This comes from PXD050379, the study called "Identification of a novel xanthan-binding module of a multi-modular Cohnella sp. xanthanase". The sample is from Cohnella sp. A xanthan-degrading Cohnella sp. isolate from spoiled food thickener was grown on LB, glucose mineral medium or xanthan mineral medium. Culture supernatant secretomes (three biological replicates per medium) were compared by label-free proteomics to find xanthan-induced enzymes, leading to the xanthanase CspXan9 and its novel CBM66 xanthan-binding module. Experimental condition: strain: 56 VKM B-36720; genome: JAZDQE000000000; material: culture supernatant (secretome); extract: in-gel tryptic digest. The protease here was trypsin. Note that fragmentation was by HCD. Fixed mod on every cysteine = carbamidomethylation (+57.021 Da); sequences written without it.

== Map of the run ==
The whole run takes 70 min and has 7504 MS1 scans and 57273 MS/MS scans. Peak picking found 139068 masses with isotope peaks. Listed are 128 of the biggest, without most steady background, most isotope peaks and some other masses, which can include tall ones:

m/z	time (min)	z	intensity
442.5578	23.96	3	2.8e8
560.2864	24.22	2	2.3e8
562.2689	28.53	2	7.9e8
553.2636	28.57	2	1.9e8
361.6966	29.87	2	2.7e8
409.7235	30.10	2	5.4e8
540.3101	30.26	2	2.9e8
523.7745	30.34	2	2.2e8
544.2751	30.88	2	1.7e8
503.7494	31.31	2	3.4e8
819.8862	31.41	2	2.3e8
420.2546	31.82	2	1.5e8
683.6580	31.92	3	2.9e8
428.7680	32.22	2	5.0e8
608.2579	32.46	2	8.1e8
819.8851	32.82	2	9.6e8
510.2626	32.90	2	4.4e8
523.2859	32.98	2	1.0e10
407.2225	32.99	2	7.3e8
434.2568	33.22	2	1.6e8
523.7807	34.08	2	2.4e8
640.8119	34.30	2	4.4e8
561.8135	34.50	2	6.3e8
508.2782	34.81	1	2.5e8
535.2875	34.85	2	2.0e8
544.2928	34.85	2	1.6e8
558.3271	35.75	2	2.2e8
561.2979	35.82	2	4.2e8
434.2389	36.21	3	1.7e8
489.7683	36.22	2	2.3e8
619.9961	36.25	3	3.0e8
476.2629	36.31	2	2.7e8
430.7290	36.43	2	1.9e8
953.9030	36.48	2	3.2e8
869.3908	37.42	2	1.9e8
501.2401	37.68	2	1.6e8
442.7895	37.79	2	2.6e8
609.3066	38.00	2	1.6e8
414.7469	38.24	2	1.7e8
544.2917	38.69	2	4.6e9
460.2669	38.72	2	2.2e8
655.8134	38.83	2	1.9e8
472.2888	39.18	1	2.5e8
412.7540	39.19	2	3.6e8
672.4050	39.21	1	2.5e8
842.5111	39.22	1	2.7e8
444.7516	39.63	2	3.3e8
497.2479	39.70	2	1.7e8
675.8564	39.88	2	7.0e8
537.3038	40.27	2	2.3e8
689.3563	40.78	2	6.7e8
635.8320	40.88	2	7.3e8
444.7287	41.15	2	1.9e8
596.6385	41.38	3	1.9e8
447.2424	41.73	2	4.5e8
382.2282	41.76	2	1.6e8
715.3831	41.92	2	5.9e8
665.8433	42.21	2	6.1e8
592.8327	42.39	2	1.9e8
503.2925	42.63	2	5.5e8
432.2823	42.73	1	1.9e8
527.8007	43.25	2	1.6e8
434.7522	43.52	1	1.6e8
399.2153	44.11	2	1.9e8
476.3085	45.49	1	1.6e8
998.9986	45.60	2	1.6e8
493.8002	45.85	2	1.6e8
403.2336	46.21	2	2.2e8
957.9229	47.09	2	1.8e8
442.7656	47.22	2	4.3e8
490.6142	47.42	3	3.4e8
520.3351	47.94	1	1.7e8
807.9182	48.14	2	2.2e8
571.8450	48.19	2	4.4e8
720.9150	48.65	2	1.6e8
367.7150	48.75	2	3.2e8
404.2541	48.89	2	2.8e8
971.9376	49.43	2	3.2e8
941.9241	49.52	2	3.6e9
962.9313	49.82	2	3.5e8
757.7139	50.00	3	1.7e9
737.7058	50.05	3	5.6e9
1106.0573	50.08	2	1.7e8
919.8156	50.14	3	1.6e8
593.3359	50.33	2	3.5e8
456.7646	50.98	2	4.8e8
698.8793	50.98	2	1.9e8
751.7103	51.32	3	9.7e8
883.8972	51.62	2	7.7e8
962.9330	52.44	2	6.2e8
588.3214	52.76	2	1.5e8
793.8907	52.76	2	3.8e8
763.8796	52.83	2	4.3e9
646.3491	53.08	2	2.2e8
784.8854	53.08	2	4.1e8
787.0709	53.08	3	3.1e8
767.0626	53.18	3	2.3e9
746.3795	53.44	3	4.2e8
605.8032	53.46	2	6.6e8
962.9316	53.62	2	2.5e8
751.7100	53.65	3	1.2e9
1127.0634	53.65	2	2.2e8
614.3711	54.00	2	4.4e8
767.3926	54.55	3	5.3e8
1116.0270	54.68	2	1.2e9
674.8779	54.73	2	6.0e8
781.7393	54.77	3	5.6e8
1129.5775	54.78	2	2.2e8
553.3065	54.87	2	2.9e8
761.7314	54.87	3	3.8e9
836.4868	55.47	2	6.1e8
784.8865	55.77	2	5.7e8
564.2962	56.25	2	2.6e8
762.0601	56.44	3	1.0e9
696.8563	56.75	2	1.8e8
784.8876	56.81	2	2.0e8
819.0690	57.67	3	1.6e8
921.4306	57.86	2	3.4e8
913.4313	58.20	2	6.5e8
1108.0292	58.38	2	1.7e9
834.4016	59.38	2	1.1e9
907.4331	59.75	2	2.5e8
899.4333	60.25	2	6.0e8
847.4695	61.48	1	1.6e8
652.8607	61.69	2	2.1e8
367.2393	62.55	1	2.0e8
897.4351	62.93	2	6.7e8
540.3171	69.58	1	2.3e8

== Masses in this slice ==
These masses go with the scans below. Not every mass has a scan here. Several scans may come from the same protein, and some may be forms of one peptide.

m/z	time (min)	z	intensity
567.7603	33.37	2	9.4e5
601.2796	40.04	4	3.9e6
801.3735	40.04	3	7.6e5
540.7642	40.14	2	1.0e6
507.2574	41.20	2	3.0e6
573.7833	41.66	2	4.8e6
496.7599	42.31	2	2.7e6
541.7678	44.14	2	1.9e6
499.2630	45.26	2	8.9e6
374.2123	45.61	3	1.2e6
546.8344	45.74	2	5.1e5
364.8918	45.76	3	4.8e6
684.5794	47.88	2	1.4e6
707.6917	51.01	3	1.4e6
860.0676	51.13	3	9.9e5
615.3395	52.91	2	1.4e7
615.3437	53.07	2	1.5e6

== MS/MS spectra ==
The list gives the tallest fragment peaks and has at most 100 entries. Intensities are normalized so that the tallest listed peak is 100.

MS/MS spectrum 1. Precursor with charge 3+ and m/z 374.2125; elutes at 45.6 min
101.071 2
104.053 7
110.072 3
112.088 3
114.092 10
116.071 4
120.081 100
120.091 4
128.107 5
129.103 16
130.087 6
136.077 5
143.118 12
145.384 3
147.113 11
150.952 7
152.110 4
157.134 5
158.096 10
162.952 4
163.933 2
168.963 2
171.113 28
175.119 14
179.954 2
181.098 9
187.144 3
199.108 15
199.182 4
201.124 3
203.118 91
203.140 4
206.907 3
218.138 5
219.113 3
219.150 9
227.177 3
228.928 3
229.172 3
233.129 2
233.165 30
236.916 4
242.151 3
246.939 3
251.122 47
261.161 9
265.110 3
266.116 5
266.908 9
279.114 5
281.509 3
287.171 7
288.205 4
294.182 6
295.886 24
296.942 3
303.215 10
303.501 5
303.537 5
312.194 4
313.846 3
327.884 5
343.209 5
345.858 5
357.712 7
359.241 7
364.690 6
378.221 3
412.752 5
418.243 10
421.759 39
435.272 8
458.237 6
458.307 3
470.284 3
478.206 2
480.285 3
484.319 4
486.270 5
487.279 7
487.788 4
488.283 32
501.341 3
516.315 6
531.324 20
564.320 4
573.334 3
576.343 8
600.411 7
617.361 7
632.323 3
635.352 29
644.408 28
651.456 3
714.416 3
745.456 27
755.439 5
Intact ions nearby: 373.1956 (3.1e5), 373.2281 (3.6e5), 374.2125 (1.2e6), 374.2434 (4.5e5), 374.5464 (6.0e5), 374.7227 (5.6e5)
Labelled peaks: 147.113 = y1 +K | 303.215 = y2 +R | 152.110 = y2²⁺ | 418.243 = y3 +D | 531.324 = y4 +L | 644.408 = y5 +L | 745.456 = y6 +T | 421.759 = y7²⁺ +P | 281.509 = y7³⁺ | 487.279 = y8²⁺ +M | 279.114 = b2 +FM | 129.103 = y1-H2O | 130.087 = y1-NH3 | 412.752 = y7-H2O²⁺ | 251.122 = a2 | 294.182 = internal PTL-H2O | 312.194 = internal PTL | 104.053 = Imm-M | 112.088 = Imm-R-NH3 | 120.081 = Imm-F
Call: FMPTLLDRK
Certainty: 0.99

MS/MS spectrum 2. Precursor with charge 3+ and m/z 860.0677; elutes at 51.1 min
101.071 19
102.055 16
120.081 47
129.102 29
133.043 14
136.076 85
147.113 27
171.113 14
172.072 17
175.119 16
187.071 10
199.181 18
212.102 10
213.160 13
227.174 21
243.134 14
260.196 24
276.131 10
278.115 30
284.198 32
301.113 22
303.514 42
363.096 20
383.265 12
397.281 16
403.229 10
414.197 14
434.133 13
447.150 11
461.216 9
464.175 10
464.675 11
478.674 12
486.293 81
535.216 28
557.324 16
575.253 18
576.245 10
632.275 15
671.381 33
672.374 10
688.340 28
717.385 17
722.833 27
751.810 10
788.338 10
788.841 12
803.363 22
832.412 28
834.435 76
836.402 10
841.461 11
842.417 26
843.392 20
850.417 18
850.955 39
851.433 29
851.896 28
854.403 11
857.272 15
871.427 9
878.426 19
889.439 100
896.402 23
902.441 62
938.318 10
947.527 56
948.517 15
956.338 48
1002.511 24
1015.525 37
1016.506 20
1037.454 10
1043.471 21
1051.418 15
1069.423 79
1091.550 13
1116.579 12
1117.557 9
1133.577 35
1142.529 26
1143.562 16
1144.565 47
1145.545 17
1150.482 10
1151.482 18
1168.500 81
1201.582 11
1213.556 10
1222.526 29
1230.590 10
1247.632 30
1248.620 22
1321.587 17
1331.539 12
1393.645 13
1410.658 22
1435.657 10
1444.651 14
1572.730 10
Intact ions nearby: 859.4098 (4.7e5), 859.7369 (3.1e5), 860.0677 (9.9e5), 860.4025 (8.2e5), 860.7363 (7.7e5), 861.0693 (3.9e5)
Labelled peaks: 147.113 = y1 +K | 260.196 = y2 +L | 486.293 = y4 +PE | 557.324 = y5 +A | 671.381 = y6 +N | 834.435 = y7 +Y | 947.527 = y8 +L | 1133.577 = y10 +GE | 1247.632 = y11 +N | 857.272 = b7 | 956.338 = b8 +V | 478.674 = b8²⁺ | 1069.423 = b9 +I | 535.216 = b9²⁺ | 1168.500 = b10 +V | 1331.539 = b11 +Y | 751.810 = b13²⁺ +NG | 129.102 = y1-H2O | 1230.590 = y11-NH3 | 1393.645 = y12-NH3 | 938.318 = b8-H2O | 1051.418 = b9-H2O | 1150.482 = b10-H2O | 1151.482 = b20-NH3²⁺ | 102.055 = a1 | 854.403 = precursor-NH3³⁺ | 301.113 = internal NGE | 414.197 = internal NGEL | 464.175 = internal YNGE | 133.043 = Imm-C(cam) | 136.076 = Imm-Y
Call: EAEDHDCVIVYNGELYNAPELK
Certainty: 0.99

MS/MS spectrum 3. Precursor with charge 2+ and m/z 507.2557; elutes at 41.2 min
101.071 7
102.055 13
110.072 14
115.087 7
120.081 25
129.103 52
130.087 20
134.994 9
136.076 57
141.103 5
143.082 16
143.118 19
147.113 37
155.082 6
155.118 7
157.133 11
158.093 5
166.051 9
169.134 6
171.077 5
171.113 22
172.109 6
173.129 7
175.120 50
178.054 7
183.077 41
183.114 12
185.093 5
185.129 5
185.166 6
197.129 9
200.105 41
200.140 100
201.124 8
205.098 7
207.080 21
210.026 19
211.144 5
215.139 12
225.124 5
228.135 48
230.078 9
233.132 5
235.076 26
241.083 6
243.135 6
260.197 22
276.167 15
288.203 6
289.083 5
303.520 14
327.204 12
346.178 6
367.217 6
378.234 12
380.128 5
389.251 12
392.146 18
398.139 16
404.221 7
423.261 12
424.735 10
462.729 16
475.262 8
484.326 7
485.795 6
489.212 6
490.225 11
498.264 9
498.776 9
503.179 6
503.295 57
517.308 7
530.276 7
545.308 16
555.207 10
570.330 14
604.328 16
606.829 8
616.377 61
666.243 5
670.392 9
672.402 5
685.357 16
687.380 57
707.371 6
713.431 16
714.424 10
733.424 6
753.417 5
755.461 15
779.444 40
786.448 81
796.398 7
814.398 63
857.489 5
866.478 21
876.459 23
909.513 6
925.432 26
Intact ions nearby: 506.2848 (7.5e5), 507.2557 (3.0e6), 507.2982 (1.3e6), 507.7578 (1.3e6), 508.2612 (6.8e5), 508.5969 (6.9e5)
Labelled peaks: 175.120 = y1 +R | 276.167 = y2 +T | 389.251 = y3 +I | 503.295 = y4 +N | 616.377 = y5 +L | 779.444 = y6 +Y | 866.478 = y7 +S | 235.076 = b2 +M[Oxidation]S | 398.139 = b3 +Y | 158.093 = y1-NH3 | 424.735 = y7-H2O²⁺ | 171.077 = b2-CH4SO | 380.128 = b3-H2O | 207.080 = a2 | 475.262 = precursor-CH4SO²⁺ | 136.076 = Imm-Y
Call: M[Oxidation]SYLNITR
Certainty: 0.90

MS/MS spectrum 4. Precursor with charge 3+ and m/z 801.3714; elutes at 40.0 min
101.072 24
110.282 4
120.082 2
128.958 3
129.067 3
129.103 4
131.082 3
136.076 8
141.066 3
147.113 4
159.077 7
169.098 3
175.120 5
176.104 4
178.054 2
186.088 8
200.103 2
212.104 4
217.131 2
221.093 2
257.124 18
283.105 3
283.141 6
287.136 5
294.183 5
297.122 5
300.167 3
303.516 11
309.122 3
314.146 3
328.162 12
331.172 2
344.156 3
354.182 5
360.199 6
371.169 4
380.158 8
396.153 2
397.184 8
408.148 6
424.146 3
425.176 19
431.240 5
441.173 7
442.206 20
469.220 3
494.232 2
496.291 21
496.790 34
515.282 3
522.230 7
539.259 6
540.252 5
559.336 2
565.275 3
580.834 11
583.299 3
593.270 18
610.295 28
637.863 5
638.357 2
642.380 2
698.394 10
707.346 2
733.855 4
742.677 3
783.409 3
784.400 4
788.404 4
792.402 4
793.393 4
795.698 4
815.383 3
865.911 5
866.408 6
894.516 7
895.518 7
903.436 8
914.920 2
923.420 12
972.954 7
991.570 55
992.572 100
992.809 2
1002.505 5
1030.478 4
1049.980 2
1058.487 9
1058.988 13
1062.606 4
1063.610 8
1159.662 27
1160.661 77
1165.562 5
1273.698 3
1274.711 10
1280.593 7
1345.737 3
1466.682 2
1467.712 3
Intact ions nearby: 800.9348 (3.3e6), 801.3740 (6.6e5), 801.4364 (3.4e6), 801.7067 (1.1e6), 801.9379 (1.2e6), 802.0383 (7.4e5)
Labelled peaks: 147.113 = y1 +K | 294.183 = y2 +F | 431.240 = y3 +H | 559.336 = y4 +K | 788.404 = y6 +ND | 903.436 = y7 +D | 1002.505 = y8 +V | 1165.562 = y9 +Y | 1280.593 = y10 +D | 1466.682 = y12 +SV | 733.855 = y12²⁺ | 815.383 = y13²⁺ +Y | 865.911 = y14²⁺ +T | 923.420 = y15²⁺ +D | 972.954 = y16²⁺ +V | 1058.487 = y18²⁺ +GN | 159.077 = b2 +TG | 287.136 = b3 +Q | 344.156 = b4 +G | 129.103 = y1-H2O | 914.920 = y15-NH3²⁺ | 1049.980 = y18-NH3²⁺ | 141.066 = b2-H2O | 441.173 = b5-NH3 | 539.259 = b6-H2O | 131.082 = a2 | 795.698 = precursor-NH3³⁺ | 101.072 = Imm-Q | 120.082 = Imm-F | 136.076 = Imm-Y | 866.408 = y14²⁺ isotope | 1058.988 = y18²⁺ isotope
Call: TGQGNVDTYSVDYVDNDKHFK
Certainty: 0.99

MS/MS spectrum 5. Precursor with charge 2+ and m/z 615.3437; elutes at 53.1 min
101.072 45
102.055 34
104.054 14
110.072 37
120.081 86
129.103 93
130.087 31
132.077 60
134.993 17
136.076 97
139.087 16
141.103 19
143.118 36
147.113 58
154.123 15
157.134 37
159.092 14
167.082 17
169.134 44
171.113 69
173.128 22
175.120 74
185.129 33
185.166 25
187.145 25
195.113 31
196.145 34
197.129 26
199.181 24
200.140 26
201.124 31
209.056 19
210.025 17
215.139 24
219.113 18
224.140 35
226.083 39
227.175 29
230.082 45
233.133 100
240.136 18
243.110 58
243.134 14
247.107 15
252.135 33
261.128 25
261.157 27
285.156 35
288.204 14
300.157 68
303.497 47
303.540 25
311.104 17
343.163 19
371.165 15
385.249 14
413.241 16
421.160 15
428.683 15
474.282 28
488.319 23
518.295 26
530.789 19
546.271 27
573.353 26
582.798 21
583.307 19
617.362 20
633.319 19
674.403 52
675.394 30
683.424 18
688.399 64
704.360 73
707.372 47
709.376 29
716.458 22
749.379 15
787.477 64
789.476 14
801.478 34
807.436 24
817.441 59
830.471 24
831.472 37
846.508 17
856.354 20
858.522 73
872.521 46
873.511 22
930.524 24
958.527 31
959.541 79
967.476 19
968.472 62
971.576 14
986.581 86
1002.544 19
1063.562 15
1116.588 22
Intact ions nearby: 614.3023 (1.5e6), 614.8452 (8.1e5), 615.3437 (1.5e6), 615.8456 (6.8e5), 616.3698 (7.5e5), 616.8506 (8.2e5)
Labelled peaks: 175.120 = y1 +R | 518.295 = y4 +TLE | 633.319 = y5 +D | 704.360 = y6 +A | 817.441 = y7 +L | 930.524 = y8 +L | 1116.588 = y10 +GE | 171.113 = b2 +IG | 300.157 = b3 +E | 413.241 = b4 +L | 143.118 = a2 | 385.249 = a4 | 102.055 = Imm-E
Call: IGELLADTLER
Certainty: 0.90

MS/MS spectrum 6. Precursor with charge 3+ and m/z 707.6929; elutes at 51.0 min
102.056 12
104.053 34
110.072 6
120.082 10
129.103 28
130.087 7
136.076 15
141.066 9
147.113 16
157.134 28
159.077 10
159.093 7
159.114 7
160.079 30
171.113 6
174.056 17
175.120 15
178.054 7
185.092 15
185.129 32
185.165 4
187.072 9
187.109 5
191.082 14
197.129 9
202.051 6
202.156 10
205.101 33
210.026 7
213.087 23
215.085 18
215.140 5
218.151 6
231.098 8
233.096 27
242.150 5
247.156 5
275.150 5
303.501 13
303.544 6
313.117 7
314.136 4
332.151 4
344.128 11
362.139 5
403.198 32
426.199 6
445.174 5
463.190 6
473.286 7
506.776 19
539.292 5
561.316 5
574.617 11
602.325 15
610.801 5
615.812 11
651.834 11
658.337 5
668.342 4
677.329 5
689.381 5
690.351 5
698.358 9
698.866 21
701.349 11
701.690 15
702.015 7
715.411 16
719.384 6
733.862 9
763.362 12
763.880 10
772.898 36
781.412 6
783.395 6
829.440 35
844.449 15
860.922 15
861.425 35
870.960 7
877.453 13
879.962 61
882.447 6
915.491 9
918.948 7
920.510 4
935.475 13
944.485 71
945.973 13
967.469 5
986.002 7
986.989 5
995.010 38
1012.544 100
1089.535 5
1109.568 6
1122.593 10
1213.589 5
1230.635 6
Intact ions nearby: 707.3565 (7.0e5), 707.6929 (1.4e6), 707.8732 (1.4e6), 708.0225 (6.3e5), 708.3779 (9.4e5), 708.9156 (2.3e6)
Labelled peaks: 175.120 = y1 +R | 561.316 = y4 +WLS | 719.384 = y6 +GT | 877.453 = y8 +AS | 1089.535 = y10 +PD | 651.834 = y12²⁺ +RG | 772.898 = y14²⁺ +EL | 829.440 = y15²⁺ +L | 879.962 = y16²⁺ +T | 944.485 = y17²⁺ +E | 995.010 = y18²⁺ +T | 233.096 = b2 +MT | 362.139 = b3 +E | 463.190 = b4 +T | 870.960 = y16-H2O²⁺ | 935.475 = y17-H2O²⁺ | 986.002 = y18-H2O²⁺ | 215.085 = b2-H2O | 344.128 = b3-H2O | 445.174 = b4-H2O | 205.101 = a2 | 102.056 = Imm-E | 104.053 = Imm-M | 159.093 = Imm-W
Call: MTETLELRGPDASGTWLSR with an M+1 precursor
Certainty: 0.99

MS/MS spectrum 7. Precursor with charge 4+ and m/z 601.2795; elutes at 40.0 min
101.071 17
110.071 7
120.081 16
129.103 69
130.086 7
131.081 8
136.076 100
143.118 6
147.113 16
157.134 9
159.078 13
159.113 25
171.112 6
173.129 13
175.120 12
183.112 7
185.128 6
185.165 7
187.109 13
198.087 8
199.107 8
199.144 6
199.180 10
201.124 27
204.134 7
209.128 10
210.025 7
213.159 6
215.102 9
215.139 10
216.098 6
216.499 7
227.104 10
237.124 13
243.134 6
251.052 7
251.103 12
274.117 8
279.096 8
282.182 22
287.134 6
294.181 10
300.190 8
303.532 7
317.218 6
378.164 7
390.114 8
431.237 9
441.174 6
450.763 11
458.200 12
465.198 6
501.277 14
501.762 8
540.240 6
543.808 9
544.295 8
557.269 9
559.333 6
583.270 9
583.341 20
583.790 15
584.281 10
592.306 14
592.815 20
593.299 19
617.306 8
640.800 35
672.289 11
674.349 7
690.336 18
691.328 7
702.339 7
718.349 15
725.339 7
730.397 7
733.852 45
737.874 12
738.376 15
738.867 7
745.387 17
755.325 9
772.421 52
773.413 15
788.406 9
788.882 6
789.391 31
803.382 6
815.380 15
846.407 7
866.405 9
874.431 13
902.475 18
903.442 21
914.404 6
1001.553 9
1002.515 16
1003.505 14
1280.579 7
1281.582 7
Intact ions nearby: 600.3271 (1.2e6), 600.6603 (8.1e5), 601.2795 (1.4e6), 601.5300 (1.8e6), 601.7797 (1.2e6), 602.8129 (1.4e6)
Same neutral mass as scan 4, in a different charge state and at about the same time. Recurring here: that scan's y3, y4, y6, y7, y8, y10, y12²⁺ and y13²⁺.
Labelled peaks: 147.113 = y1 +K | 294.181 = y2 +F | 431.237 = y3 +H | 559.333 = y4 +K | 674.349 = y5 +D | 788.406 = y6 +N | 903.442 = y7 +D | 1002.515 = y8 +V | 501.762 = y8²⁺ | 1280.579 = y10 +DY | 640.800 = y10²⁺ | 690.336 = y11²⁺ +V | 733.852 = y12²⁺ +S | 815.380 = y13²⁺ +Y | 159.078 = b2 +TG | 287.134 = b3 +Q | 458.200 = b5 +GN | 557.269 = b6 +V | 672.289 = b7 +D | 129.103 = y1-H2O | 130.086 = y1-NH3 | 725.339 = y12-NH3²⁺ | 914.404 = y15-H2O²⁺ | 441.174 = b5-NH3 | 540.240 = b6-NH3 | 755.325 = b8-H2O | 131.081 = a2 | 378.164 = internal VDY | 465.198 = internal YSVD | 101.071 = Imm-Q | 110.071 = Imm-H | 120.081 = Imm-F | 136.076 = Imm-Y | 1281.582 = y10 isotope
Call: TGQGNVDTYSVDYVDNDKHFK
Certainty: 0.99

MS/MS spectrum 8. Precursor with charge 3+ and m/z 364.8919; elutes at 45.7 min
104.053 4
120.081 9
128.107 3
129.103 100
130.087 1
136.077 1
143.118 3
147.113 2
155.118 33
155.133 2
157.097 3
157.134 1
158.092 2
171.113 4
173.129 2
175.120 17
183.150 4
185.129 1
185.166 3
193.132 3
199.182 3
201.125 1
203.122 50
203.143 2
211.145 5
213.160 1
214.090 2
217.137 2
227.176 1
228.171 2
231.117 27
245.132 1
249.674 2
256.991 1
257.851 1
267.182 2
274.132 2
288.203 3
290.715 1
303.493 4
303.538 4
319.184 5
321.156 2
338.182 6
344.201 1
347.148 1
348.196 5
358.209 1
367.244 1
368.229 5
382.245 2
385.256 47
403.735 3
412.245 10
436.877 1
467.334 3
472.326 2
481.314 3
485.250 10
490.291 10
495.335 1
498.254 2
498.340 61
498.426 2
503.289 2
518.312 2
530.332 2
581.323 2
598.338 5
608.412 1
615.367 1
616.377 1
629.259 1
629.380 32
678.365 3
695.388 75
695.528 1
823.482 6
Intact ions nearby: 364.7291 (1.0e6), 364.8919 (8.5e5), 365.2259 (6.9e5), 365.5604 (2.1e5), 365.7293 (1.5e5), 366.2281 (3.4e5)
Labelled peaks: 175.120 = y1 +R | 338.182 = y2 +Y | 485.250 = y3 +F | 598.338 = y4 +L | 695.388 = y5 +P | 348.196 = y5²⁺ | 823.482 = y6 +K | 412.245 = y6²⁺ | 490.291 = y8²⁺ +GV | 171.113 = b2 +LG | 495.335 = b5 +VKP | 608.412 = b6 +L | 158.092 = y1-NH3 | 321.156 = y2-NH3 | 678.365 = y5-NH3 | 403.735 = y6-NH3²⁺ | 143.118 = a2 | 467.334 = a5 | 382.245 = internal GVKP | 120.081 = Imm-F | 136.077 = Imm-Y
Call: LGVKPLFYR
Certainty: 0.99

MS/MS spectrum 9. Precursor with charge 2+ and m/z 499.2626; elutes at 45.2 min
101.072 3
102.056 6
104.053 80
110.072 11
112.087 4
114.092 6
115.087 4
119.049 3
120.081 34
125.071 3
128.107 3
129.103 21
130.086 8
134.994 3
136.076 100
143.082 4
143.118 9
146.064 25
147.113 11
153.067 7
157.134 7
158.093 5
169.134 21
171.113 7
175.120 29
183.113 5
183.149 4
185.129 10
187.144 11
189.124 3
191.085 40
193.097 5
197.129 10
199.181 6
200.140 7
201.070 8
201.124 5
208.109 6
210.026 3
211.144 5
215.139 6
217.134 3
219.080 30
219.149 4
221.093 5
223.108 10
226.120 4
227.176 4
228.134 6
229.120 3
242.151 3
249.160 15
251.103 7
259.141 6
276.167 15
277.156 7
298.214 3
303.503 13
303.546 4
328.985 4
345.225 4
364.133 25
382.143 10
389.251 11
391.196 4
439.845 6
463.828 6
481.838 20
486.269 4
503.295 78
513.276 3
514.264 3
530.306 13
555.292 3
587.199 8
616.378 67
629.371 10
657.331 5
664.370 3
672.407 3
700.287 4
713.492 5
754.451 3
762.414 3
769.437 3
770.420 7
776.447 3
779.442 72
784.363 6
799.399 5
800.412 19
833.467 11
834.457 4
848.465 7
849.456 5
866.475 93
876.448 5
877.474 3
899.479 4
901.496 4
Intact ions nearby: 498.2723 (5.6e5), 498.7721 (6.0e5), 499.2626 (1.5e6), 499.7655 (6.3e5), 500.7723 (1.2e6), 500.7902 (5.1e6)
Compared with scan 3, this peptide measures about 15.99 Da lighter. Shared peaks include that scan's y1, y2, y3, y4, y5, y6 and y7. Moved by the same mass: scan 3's b3 to 382.143.
Labelled peaks: 175.120 = y1 +R | 276.167 = y2 +T | 389.251 = y3 +I | 503.295 = y4 +N | 616.378 = y5 +L | 779.442 = y6 +Y | 866.475 = y7 +S | 219.080 = b2 +MS | 382.143 = b3 +Y | 158.093 = y1-NH3 | 259.141 = y2-NH3 | 486.269 = y4-NH3 | 762.414 = y6-NH3 | 848.465 = y7-H2O | 849.456 = y7-NH3 | 201.070 = b2-H2O | 364.133 = b3-H2O | 191.085 = a2 | 187.144 = internal IT-CO | 197.129 = internal IT-H2O | 200.140 = internal LN-CO | 215.139 = internal IT | 223.108 = internal SY-CO | 228.134 = internal LN | 249.160 = internal YL-CO | 251.103 = internal SY | 277.156 = internal YL | 391.196 = internal YLN | 104.053 = Imm-M | 112.087 = Imm-R-NH3 | 136.076 = Imm-Y
Call: MSYLNITR
Certainty: 0.99

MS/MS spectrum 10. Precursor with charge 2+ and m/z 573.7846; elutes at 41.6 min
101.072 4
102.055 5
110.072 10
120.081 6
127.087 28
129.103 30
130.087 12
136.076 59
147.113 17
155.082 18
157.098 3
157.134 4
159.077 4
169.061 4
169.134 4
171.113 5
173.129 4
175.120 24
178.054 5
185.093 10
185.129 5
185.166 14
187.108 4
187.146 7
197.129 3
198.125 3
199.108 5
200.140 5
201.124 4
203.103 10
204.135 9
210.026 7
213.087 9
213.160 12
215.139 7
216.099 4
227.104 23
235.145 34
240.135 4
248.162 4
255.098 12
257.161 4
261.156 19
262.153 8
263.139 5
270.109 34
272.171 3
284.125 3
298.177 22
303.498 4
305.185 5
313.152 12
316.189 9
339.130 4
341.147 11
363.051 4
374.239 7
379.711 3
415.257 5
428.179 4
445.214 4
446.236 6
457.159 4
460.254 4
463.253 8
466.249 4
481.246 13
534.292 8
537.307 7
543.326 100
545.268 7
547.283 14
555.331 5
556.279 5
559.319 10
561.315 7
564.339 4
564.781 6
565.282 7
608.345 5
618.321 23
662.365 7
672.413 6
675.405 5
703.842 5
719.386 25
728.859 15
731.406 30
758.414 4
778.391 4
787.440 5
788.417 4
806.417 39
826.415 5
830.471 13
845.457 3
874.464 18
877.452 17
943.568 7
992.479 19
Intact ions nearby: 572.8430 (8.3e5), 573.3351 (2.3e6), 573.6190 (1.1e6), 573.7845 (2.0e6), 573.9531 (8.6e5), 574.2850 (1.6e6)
Labelled peaks: 175.120 = y1 +R | 262.153 = y2 +S | 561.315 = y4 +WL | 662.365 = y5 +T | 719.386 = y6 +G | 806.417 = y7 +S | 877.452 = y8 +A | 992.479 = y9 +D | 545.268 = y10²⁺ +P | 155.082 = b2 +GP | 270.109 = b3 +D | 341.147 = b4 +A | 428.179 = b5 +S | 127.087 = a2 | 313.152 = a4 | 564.781 = precursor-H2O²⁺ | 216.099 = internal ASG | 284.125 = internal PDA | 565.282 = precursor-H2O²⁺ isotope
Call: GPDASGTWLSR
Certainty: 0.99

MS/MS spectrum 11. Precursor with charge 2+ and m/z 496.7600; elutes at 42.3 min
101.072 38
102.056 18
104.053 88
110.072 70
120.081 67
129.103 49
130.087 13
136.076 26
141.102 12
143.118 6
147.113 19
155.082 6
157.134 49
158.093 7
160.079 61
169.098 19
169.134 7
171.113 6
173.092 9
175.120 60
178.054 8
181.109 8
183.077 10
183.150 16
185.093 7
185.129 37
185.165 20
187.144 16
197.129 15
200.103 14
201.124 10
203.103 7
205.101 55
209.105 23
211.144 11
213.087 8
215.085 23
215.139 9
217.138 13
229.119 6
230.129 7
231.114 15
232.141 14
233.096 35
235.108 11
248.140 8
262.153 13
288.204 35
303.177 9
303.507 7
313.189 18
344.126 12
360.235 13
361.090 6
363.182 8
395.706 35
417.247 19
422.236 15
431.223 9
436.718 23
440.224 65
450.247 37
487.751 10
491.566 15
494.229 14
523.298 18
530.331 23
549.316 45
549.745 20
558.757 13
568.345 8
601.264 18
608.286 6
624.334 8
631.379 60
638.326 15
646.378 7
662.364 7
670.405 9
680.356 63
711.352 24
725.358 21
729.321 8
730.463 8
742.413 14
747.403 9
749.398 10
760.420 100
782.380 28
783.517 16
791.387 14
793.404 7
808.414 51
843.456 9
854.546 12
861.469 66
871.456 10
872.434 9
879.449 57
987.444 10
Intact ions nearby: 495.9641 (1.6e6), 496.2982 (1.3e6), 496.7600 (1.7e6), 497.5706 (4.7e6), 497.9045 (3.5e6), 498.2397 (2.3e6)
Labelled peaks: 175.120 = y1 +R | 288.204 = y2 +L | 417.247 = y3 +E | 530.331 = y4 +L | 631.379 = y5 +T | 760.420 = y6 +E | 861.469 = y7 +T | 233.096 = b2 +MT | 158.093 = y1-NH3 | 742.413 = y6-H2O | 843.456 = y7-H2O | 422.236 = y7-H2O²⁺ | 215.085 = b2-H2O | 344.126 = b3-H2O | 205.101 = a2 | 487.751 = precursor-H2O²⁺ | 102.056 = Imm-E | 104.053 = Imm-M
Call: MTETLELR
Certainty: 0.99
Probably mixed in: IAQMVFQR (2+, m/z 496.77): 185.129 = b2 | 303.177 = y2 | 313.189 = b3 | 450.247 = y3 | 549.316 = y4 | 680.356 = y5 | 808.414 = y6 | 879.449 = y7

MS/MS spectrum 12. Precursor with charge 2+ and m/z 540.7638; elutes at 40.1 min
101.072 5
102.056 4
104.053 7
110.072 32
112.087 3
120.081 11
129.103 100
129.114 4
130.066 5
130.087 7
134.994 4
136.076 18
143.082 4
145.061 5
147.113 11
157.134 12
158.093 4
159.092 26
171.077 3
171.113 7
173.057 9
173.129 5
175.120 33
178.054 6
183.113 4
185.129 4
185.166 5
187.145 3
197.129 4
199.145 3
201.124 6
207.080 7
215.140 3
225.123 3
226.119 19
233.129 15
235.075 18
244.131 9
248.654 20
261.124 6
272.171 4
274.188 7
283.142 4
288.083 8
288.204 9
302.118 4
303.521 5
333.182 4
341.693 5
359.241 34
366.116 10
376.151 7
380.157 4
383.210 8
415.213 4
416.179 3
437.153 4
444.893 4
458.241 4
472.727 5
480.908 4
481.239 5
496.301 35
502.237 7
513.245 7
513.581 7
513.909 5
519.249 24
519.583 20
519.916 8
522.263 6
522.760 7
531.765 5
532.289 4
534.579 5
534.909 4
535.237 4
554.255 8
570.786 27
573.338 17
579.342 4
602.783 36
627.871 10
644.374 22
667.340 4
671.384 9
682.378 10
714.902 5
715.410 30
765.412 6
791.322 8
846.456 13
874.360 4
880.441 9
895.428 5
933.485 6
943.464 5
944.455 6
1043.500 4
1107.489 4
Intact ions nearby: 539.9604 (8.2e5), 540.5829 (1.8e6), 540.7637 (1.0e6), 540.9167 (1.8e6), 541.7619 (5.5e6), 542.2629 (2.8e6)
Labelled peaks: 175.120 = y1 +R | 274.188 = y2 +V | 573.338 = y5 +GLE | 644.374 = y6 +A | 715.410 = y7 +A | 846.456 = y8 +M | 933.485 = y9 +S | 235.075 = b2 +M[Oxidation]S | 366.116 = b3 +M | 437.153 = b4 +A | 158.093 = y1-NH3 | 415.213 = y8-NH3²⁺ | 458.241 = y9-H2O²⁺ | 171.077 = b2-CH4SO | 302.118 = b3-CH4SO | 207.080 = a2 | 102.056 = Imm-E | 104.053 = Imm-M | 112.087 = Imm-R-NH3 | 129.114 = Imm-R
Call: M[Oxidation]SMAAGLEVR
Certainty: 0.99

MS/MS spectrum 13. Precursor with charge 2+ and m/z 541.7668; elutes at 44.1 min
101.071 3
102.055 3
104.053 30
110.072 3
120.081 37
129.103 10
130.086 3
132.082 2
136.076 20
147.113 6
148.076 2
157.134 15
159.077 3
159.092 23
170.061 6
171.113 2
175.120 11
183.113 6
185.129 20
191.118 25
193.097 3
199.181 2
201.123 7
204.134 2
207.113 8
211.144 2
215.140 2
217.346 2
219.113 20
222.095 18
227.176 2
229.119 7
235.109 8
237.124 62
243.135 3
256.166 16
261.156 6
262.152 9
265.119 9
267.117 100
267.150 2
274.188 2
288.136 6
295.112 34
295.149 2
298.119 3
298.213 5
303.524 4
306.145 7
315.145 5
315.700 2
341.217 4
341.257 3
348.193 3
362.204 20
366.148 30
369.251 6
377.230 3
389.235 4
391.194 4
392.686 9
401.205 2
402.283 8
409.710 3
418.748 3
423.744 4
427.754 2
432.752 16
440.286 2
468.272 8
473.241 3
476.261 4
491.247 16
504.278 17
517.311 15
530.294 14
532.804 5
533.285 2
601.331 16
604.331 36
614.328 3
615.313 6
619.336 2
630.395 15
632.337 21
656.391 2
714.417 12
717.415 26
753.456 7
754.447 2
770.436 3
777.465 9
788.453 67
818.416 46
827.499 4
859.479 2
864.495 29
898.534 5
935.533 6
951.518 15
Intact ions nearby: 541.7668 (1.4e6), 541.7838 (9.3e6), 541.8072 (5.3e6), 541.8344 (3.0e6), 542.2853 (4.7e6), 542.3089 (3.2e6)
Labelled peaks: 175.120 = y1 +R | 262.152 = y2 +S | 391.194 = y3 +E | 504.278 = y4 +L | 632.337 = y5 +Q | 818.416 = y6 +W | 409.710 = y6²⁺ | 491.247 = y7²⁺ +Y | 265.119 = b2 +TY | 614.328 = y5-H2O | 615.313 = y5-NH3 | 237.124 = a2 | 101.071 = Imm-Q | 102.055 = Imm-E | 136.076 = Imm-Y | 159.092 = Imm-W
Call: TYWQLESR
Certainty: 0.99
Probably mixed in: FASFIDKVR (2+, m/z 541.81): 219.113 = b2 | 274.188 = y2 | 306.145 = b3 | 402.283 = y3 | 517.311 = y4 | 630.395 = y5 | 777.465 = y6 | 864.495 = y7 | 935.533 = y8

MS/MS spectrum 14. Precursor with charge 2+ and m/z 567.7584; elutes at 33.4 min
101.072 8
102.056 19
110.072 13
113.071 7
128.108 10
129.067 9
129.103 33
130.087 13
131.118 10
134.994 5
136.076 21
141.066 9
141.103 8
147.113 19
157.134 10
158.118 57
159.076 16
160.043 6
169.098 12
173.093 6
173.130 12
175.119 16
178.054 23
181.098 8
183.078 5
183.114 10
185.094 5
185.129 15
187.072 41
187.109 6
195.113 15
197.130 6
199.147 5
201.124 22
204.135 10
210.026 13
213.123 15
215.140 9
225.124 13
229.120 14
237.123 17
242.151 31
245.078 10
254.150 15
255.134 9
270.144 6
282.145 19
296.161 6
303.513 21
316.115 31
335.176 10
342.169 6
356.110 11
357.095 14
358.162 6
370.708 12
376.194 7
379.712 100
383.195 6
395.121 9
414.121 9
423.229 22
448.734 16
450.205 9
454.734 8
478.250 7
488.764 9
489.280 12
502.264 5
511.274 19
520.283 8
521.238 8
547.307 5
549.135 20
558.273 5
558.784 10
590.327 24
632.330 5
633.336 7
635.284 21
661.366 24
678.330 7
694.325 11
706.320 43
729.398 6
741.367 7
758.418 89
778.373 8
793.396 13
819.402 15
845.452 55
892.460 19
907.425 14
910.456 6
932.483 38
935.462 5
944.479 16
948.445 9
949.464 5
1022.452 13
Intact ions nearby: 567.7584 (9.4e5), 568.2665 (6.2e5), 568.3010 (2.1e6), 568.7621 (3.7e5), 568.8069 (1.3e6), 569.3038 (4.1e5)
Labelled peaks: 147.113 = y1 +K | 204.135 = y2 +G | 335.176 = y3 +M | 450.205 = y4 +D | 521.238 = y5 +A | 635.284 = y6 +N | 706.320 = y7 +A | 819.402 = y8 +L | 948.445 = y9 +E | 187.072 = b2 +AD | 316.115 = b3 +E | 129.103 = y1-H2O | 130.087 = y1-NH3 | 187.109 = y2-NH3 | 159.076 = a2 | 102.056 = Imm-E
Call: ADELANADMGK
Certainty: 0.99

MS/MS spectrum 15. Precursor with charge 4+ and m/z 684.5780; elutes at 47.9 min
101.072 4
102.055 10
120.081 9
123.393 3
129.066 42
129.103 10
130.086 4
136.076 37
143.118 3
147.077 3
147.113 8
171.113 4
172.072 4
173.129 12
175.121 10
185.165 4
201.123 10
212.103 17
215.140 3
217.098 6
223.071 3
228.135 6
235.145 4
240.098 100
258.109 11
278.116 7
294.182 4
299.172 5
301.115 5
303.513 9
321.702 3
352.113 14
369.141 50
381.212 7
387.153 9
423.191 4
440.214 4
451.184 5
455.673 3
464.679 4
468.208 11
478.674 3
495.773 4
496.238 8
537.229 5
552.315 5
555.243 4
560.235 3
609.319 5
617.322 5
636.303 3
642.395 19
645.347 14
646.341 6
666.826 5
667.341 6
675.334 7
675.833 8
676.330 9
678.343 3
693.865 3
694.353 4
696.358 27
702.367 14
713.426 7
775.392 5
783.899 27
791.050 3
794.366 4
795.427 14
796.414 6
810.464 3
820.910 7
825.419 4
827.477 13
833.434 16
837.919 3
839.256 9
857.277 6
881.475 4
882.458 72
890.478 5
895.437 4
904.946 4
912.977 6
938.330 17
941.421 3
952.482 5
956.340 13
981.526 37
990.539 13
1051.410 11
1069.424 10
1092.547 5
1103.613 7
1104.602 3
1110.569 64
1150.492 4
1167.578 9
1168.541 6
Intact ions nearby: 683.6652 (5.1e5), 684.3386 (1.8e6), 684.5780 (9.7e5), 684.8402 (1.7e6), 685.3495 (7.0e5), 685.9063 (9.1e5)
Labelled peaks: 175.121 = y1 +R | 642.395 = y5 | 321.702 = y5²⁺ | 713.426 = y6 +A | 827.477 = y7 +N | 990.539 = y8 +Y | 495.773 = y8²⁺ | 1103.613 = y9 +L | 552.315 = y9²⁺ | 645.347 = y11²⁺ +GE | 702.367 = y12²⁺ +N | 783.899 = y13²⁺ +Y | 833.434 = y14²⁺ +V | 857.277 = b7 | 956.340 = b8 +V | 478.674 = b8²⁺ | 1069.424 = b9 +I | 693.865 = y12-NH3²⁺ | 775.392 = y13-NH3²⁺ | 881.475 = y15-NH3²⁺ | 839.256 = b7-H2O | 938.330 = b8-H2O | 1051.410 = b9-H2O | 1150.492 = b10-H2O | 102.055 = a1 | 301.115 = internal NGE | 136.076 = Imm-Y
Call: EAEDHDCVIVYNGELYNAPELKR with an M+1 precursor
Certainty: 0.99

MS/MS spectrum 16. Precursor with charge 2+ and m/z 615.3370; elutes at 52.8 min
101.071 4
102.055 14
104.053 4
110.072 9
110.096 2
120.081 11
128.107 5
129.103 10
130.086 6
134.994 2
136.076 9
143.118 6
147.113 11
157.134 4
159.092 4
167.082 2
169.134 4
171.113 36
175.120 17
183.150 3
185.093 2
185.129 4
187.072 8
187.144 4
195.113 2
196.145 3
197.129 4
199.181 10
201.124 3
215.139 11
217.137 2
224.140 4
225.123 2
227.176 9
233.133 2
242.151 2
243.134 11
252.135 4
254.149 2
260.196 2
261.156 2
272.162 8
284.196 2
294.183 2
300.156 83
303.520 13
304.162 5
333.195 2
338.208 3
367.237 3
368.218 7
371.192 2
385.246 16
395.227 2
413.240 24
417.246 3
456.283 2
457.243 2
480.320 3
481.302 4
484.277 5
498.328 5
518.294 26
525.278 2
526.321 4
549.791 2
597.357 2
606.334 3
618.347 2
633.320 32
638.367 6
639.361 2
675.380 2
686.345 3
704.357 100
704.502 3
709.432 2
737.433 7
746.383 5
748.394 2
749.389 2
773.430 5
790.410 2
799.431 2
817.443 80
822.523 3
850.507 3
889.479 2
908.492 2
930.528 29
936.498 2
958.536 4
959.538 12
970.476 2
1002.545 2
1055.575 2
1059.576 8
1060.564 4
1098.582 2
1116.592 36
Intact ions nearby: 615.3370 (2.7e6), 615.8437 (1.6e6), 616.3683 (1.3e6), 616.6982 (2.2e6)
The same precursor as scan 5 and at about the same time. The peaks in common include that scan's b4, y1, y4, y5, y6, y7, y8 and y10.
Labelled peaks: 175.120 = y1 +R | 304.162 = y2 +E | 417.246 = y3 +L | 518.294 = y4 +T | 633.320 = y5 +D | 704.357 = y6 +A | 817.443 = y7 +L | 930.528 = y8 +L | 1059.576 = y9 +E | 1116.592 = y10 +G | 171.113 = b2 +IG | 300.156 = b3 +E | 413.240 = b4 +L | 526.321 = b5 +L | 597.357 = b6 +A | 686.345 = y6-H2O | 799.431 = y7-H2O | 1098.582 = y10-H2O | 549.791 = y10-H2O²⁺ | 395.227 = b4-H2O | 143.118 = a2 | 272.162 = a3 | 385.246 = a4 | 498.328 = a5 | 606.334 = precursor-H2O²⁺ | 157.134 = internal LA-CO | 185.129 = internal LA | 187.072 = internal GE | 187.144 = internal TL-CO | 197.129 = internal TL-H2O | 199.181 = internal LL-CO | 215.139 = internal TL | 225.123 = internal EL-H2O | 227.176 = internal LL | 243.134 = internal EL | 102.055 = Imm-E
Call: IGELLADTLER
Certainty: 0.90

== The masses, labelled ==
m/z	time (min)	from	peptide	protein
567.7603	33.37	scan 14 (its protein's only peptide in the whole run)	ADELANADMGK	Nucleoid-associated protein KB449_28170 (A0ABT6TRH9) (rests on one peptide)
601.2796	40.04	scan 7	TGQGNVDTYSVDYVDNDKHFK	asnB
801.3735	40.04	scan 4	TGQGNVDTYSVDYVDNDKHFK	asnB
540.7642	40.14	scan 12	M[Oxidation]SMAAGLEVR	asnB
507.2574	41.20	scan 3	M[Oxidation]SYLNITR	asnB
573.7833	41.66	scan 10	GPDASGTWLSR	asnB
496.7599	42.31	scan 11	MTETLELR	asnB
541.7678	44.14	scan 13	TYWQLESR	asnB
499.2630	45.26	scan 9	MSYLNITR	asnB
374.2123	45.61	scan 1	FMPTLLDRK	asnB
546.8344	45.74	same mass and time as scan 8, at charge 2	LGVKPLFYR	asnB
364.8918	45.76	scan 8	LGVKPLFYR	asnB
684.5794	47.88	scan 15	EAEDHDCVIVYNGELYNAPELKR with an M+1 precursor	asnB
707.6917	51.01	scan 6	MTETLELRGPDASGTWLSR with an M+1 precursor	asnB
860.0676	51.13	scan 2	EAEDHDCVIVYNGELYNAPELK	asnB
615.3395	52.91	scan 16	IGELLADTLER	asnB
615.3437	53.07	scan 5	IGELLADTLER	asnB

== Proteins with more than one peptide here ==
- Scans 1, 2, 3, 4, 5, 6, 7, 8, 9, 10, 11, 12, 13, 15 and 16: 12 peptides of asparagine synthase (glutamine-hydrolyzing) (asnB, A0ABT6TDB6, Cohnella hashimotonis). These scans cover residues 24-42, 69-91, 147-155, 225-232, 245-255, 287-307, 459-475 and 478-487 of its 617 residues.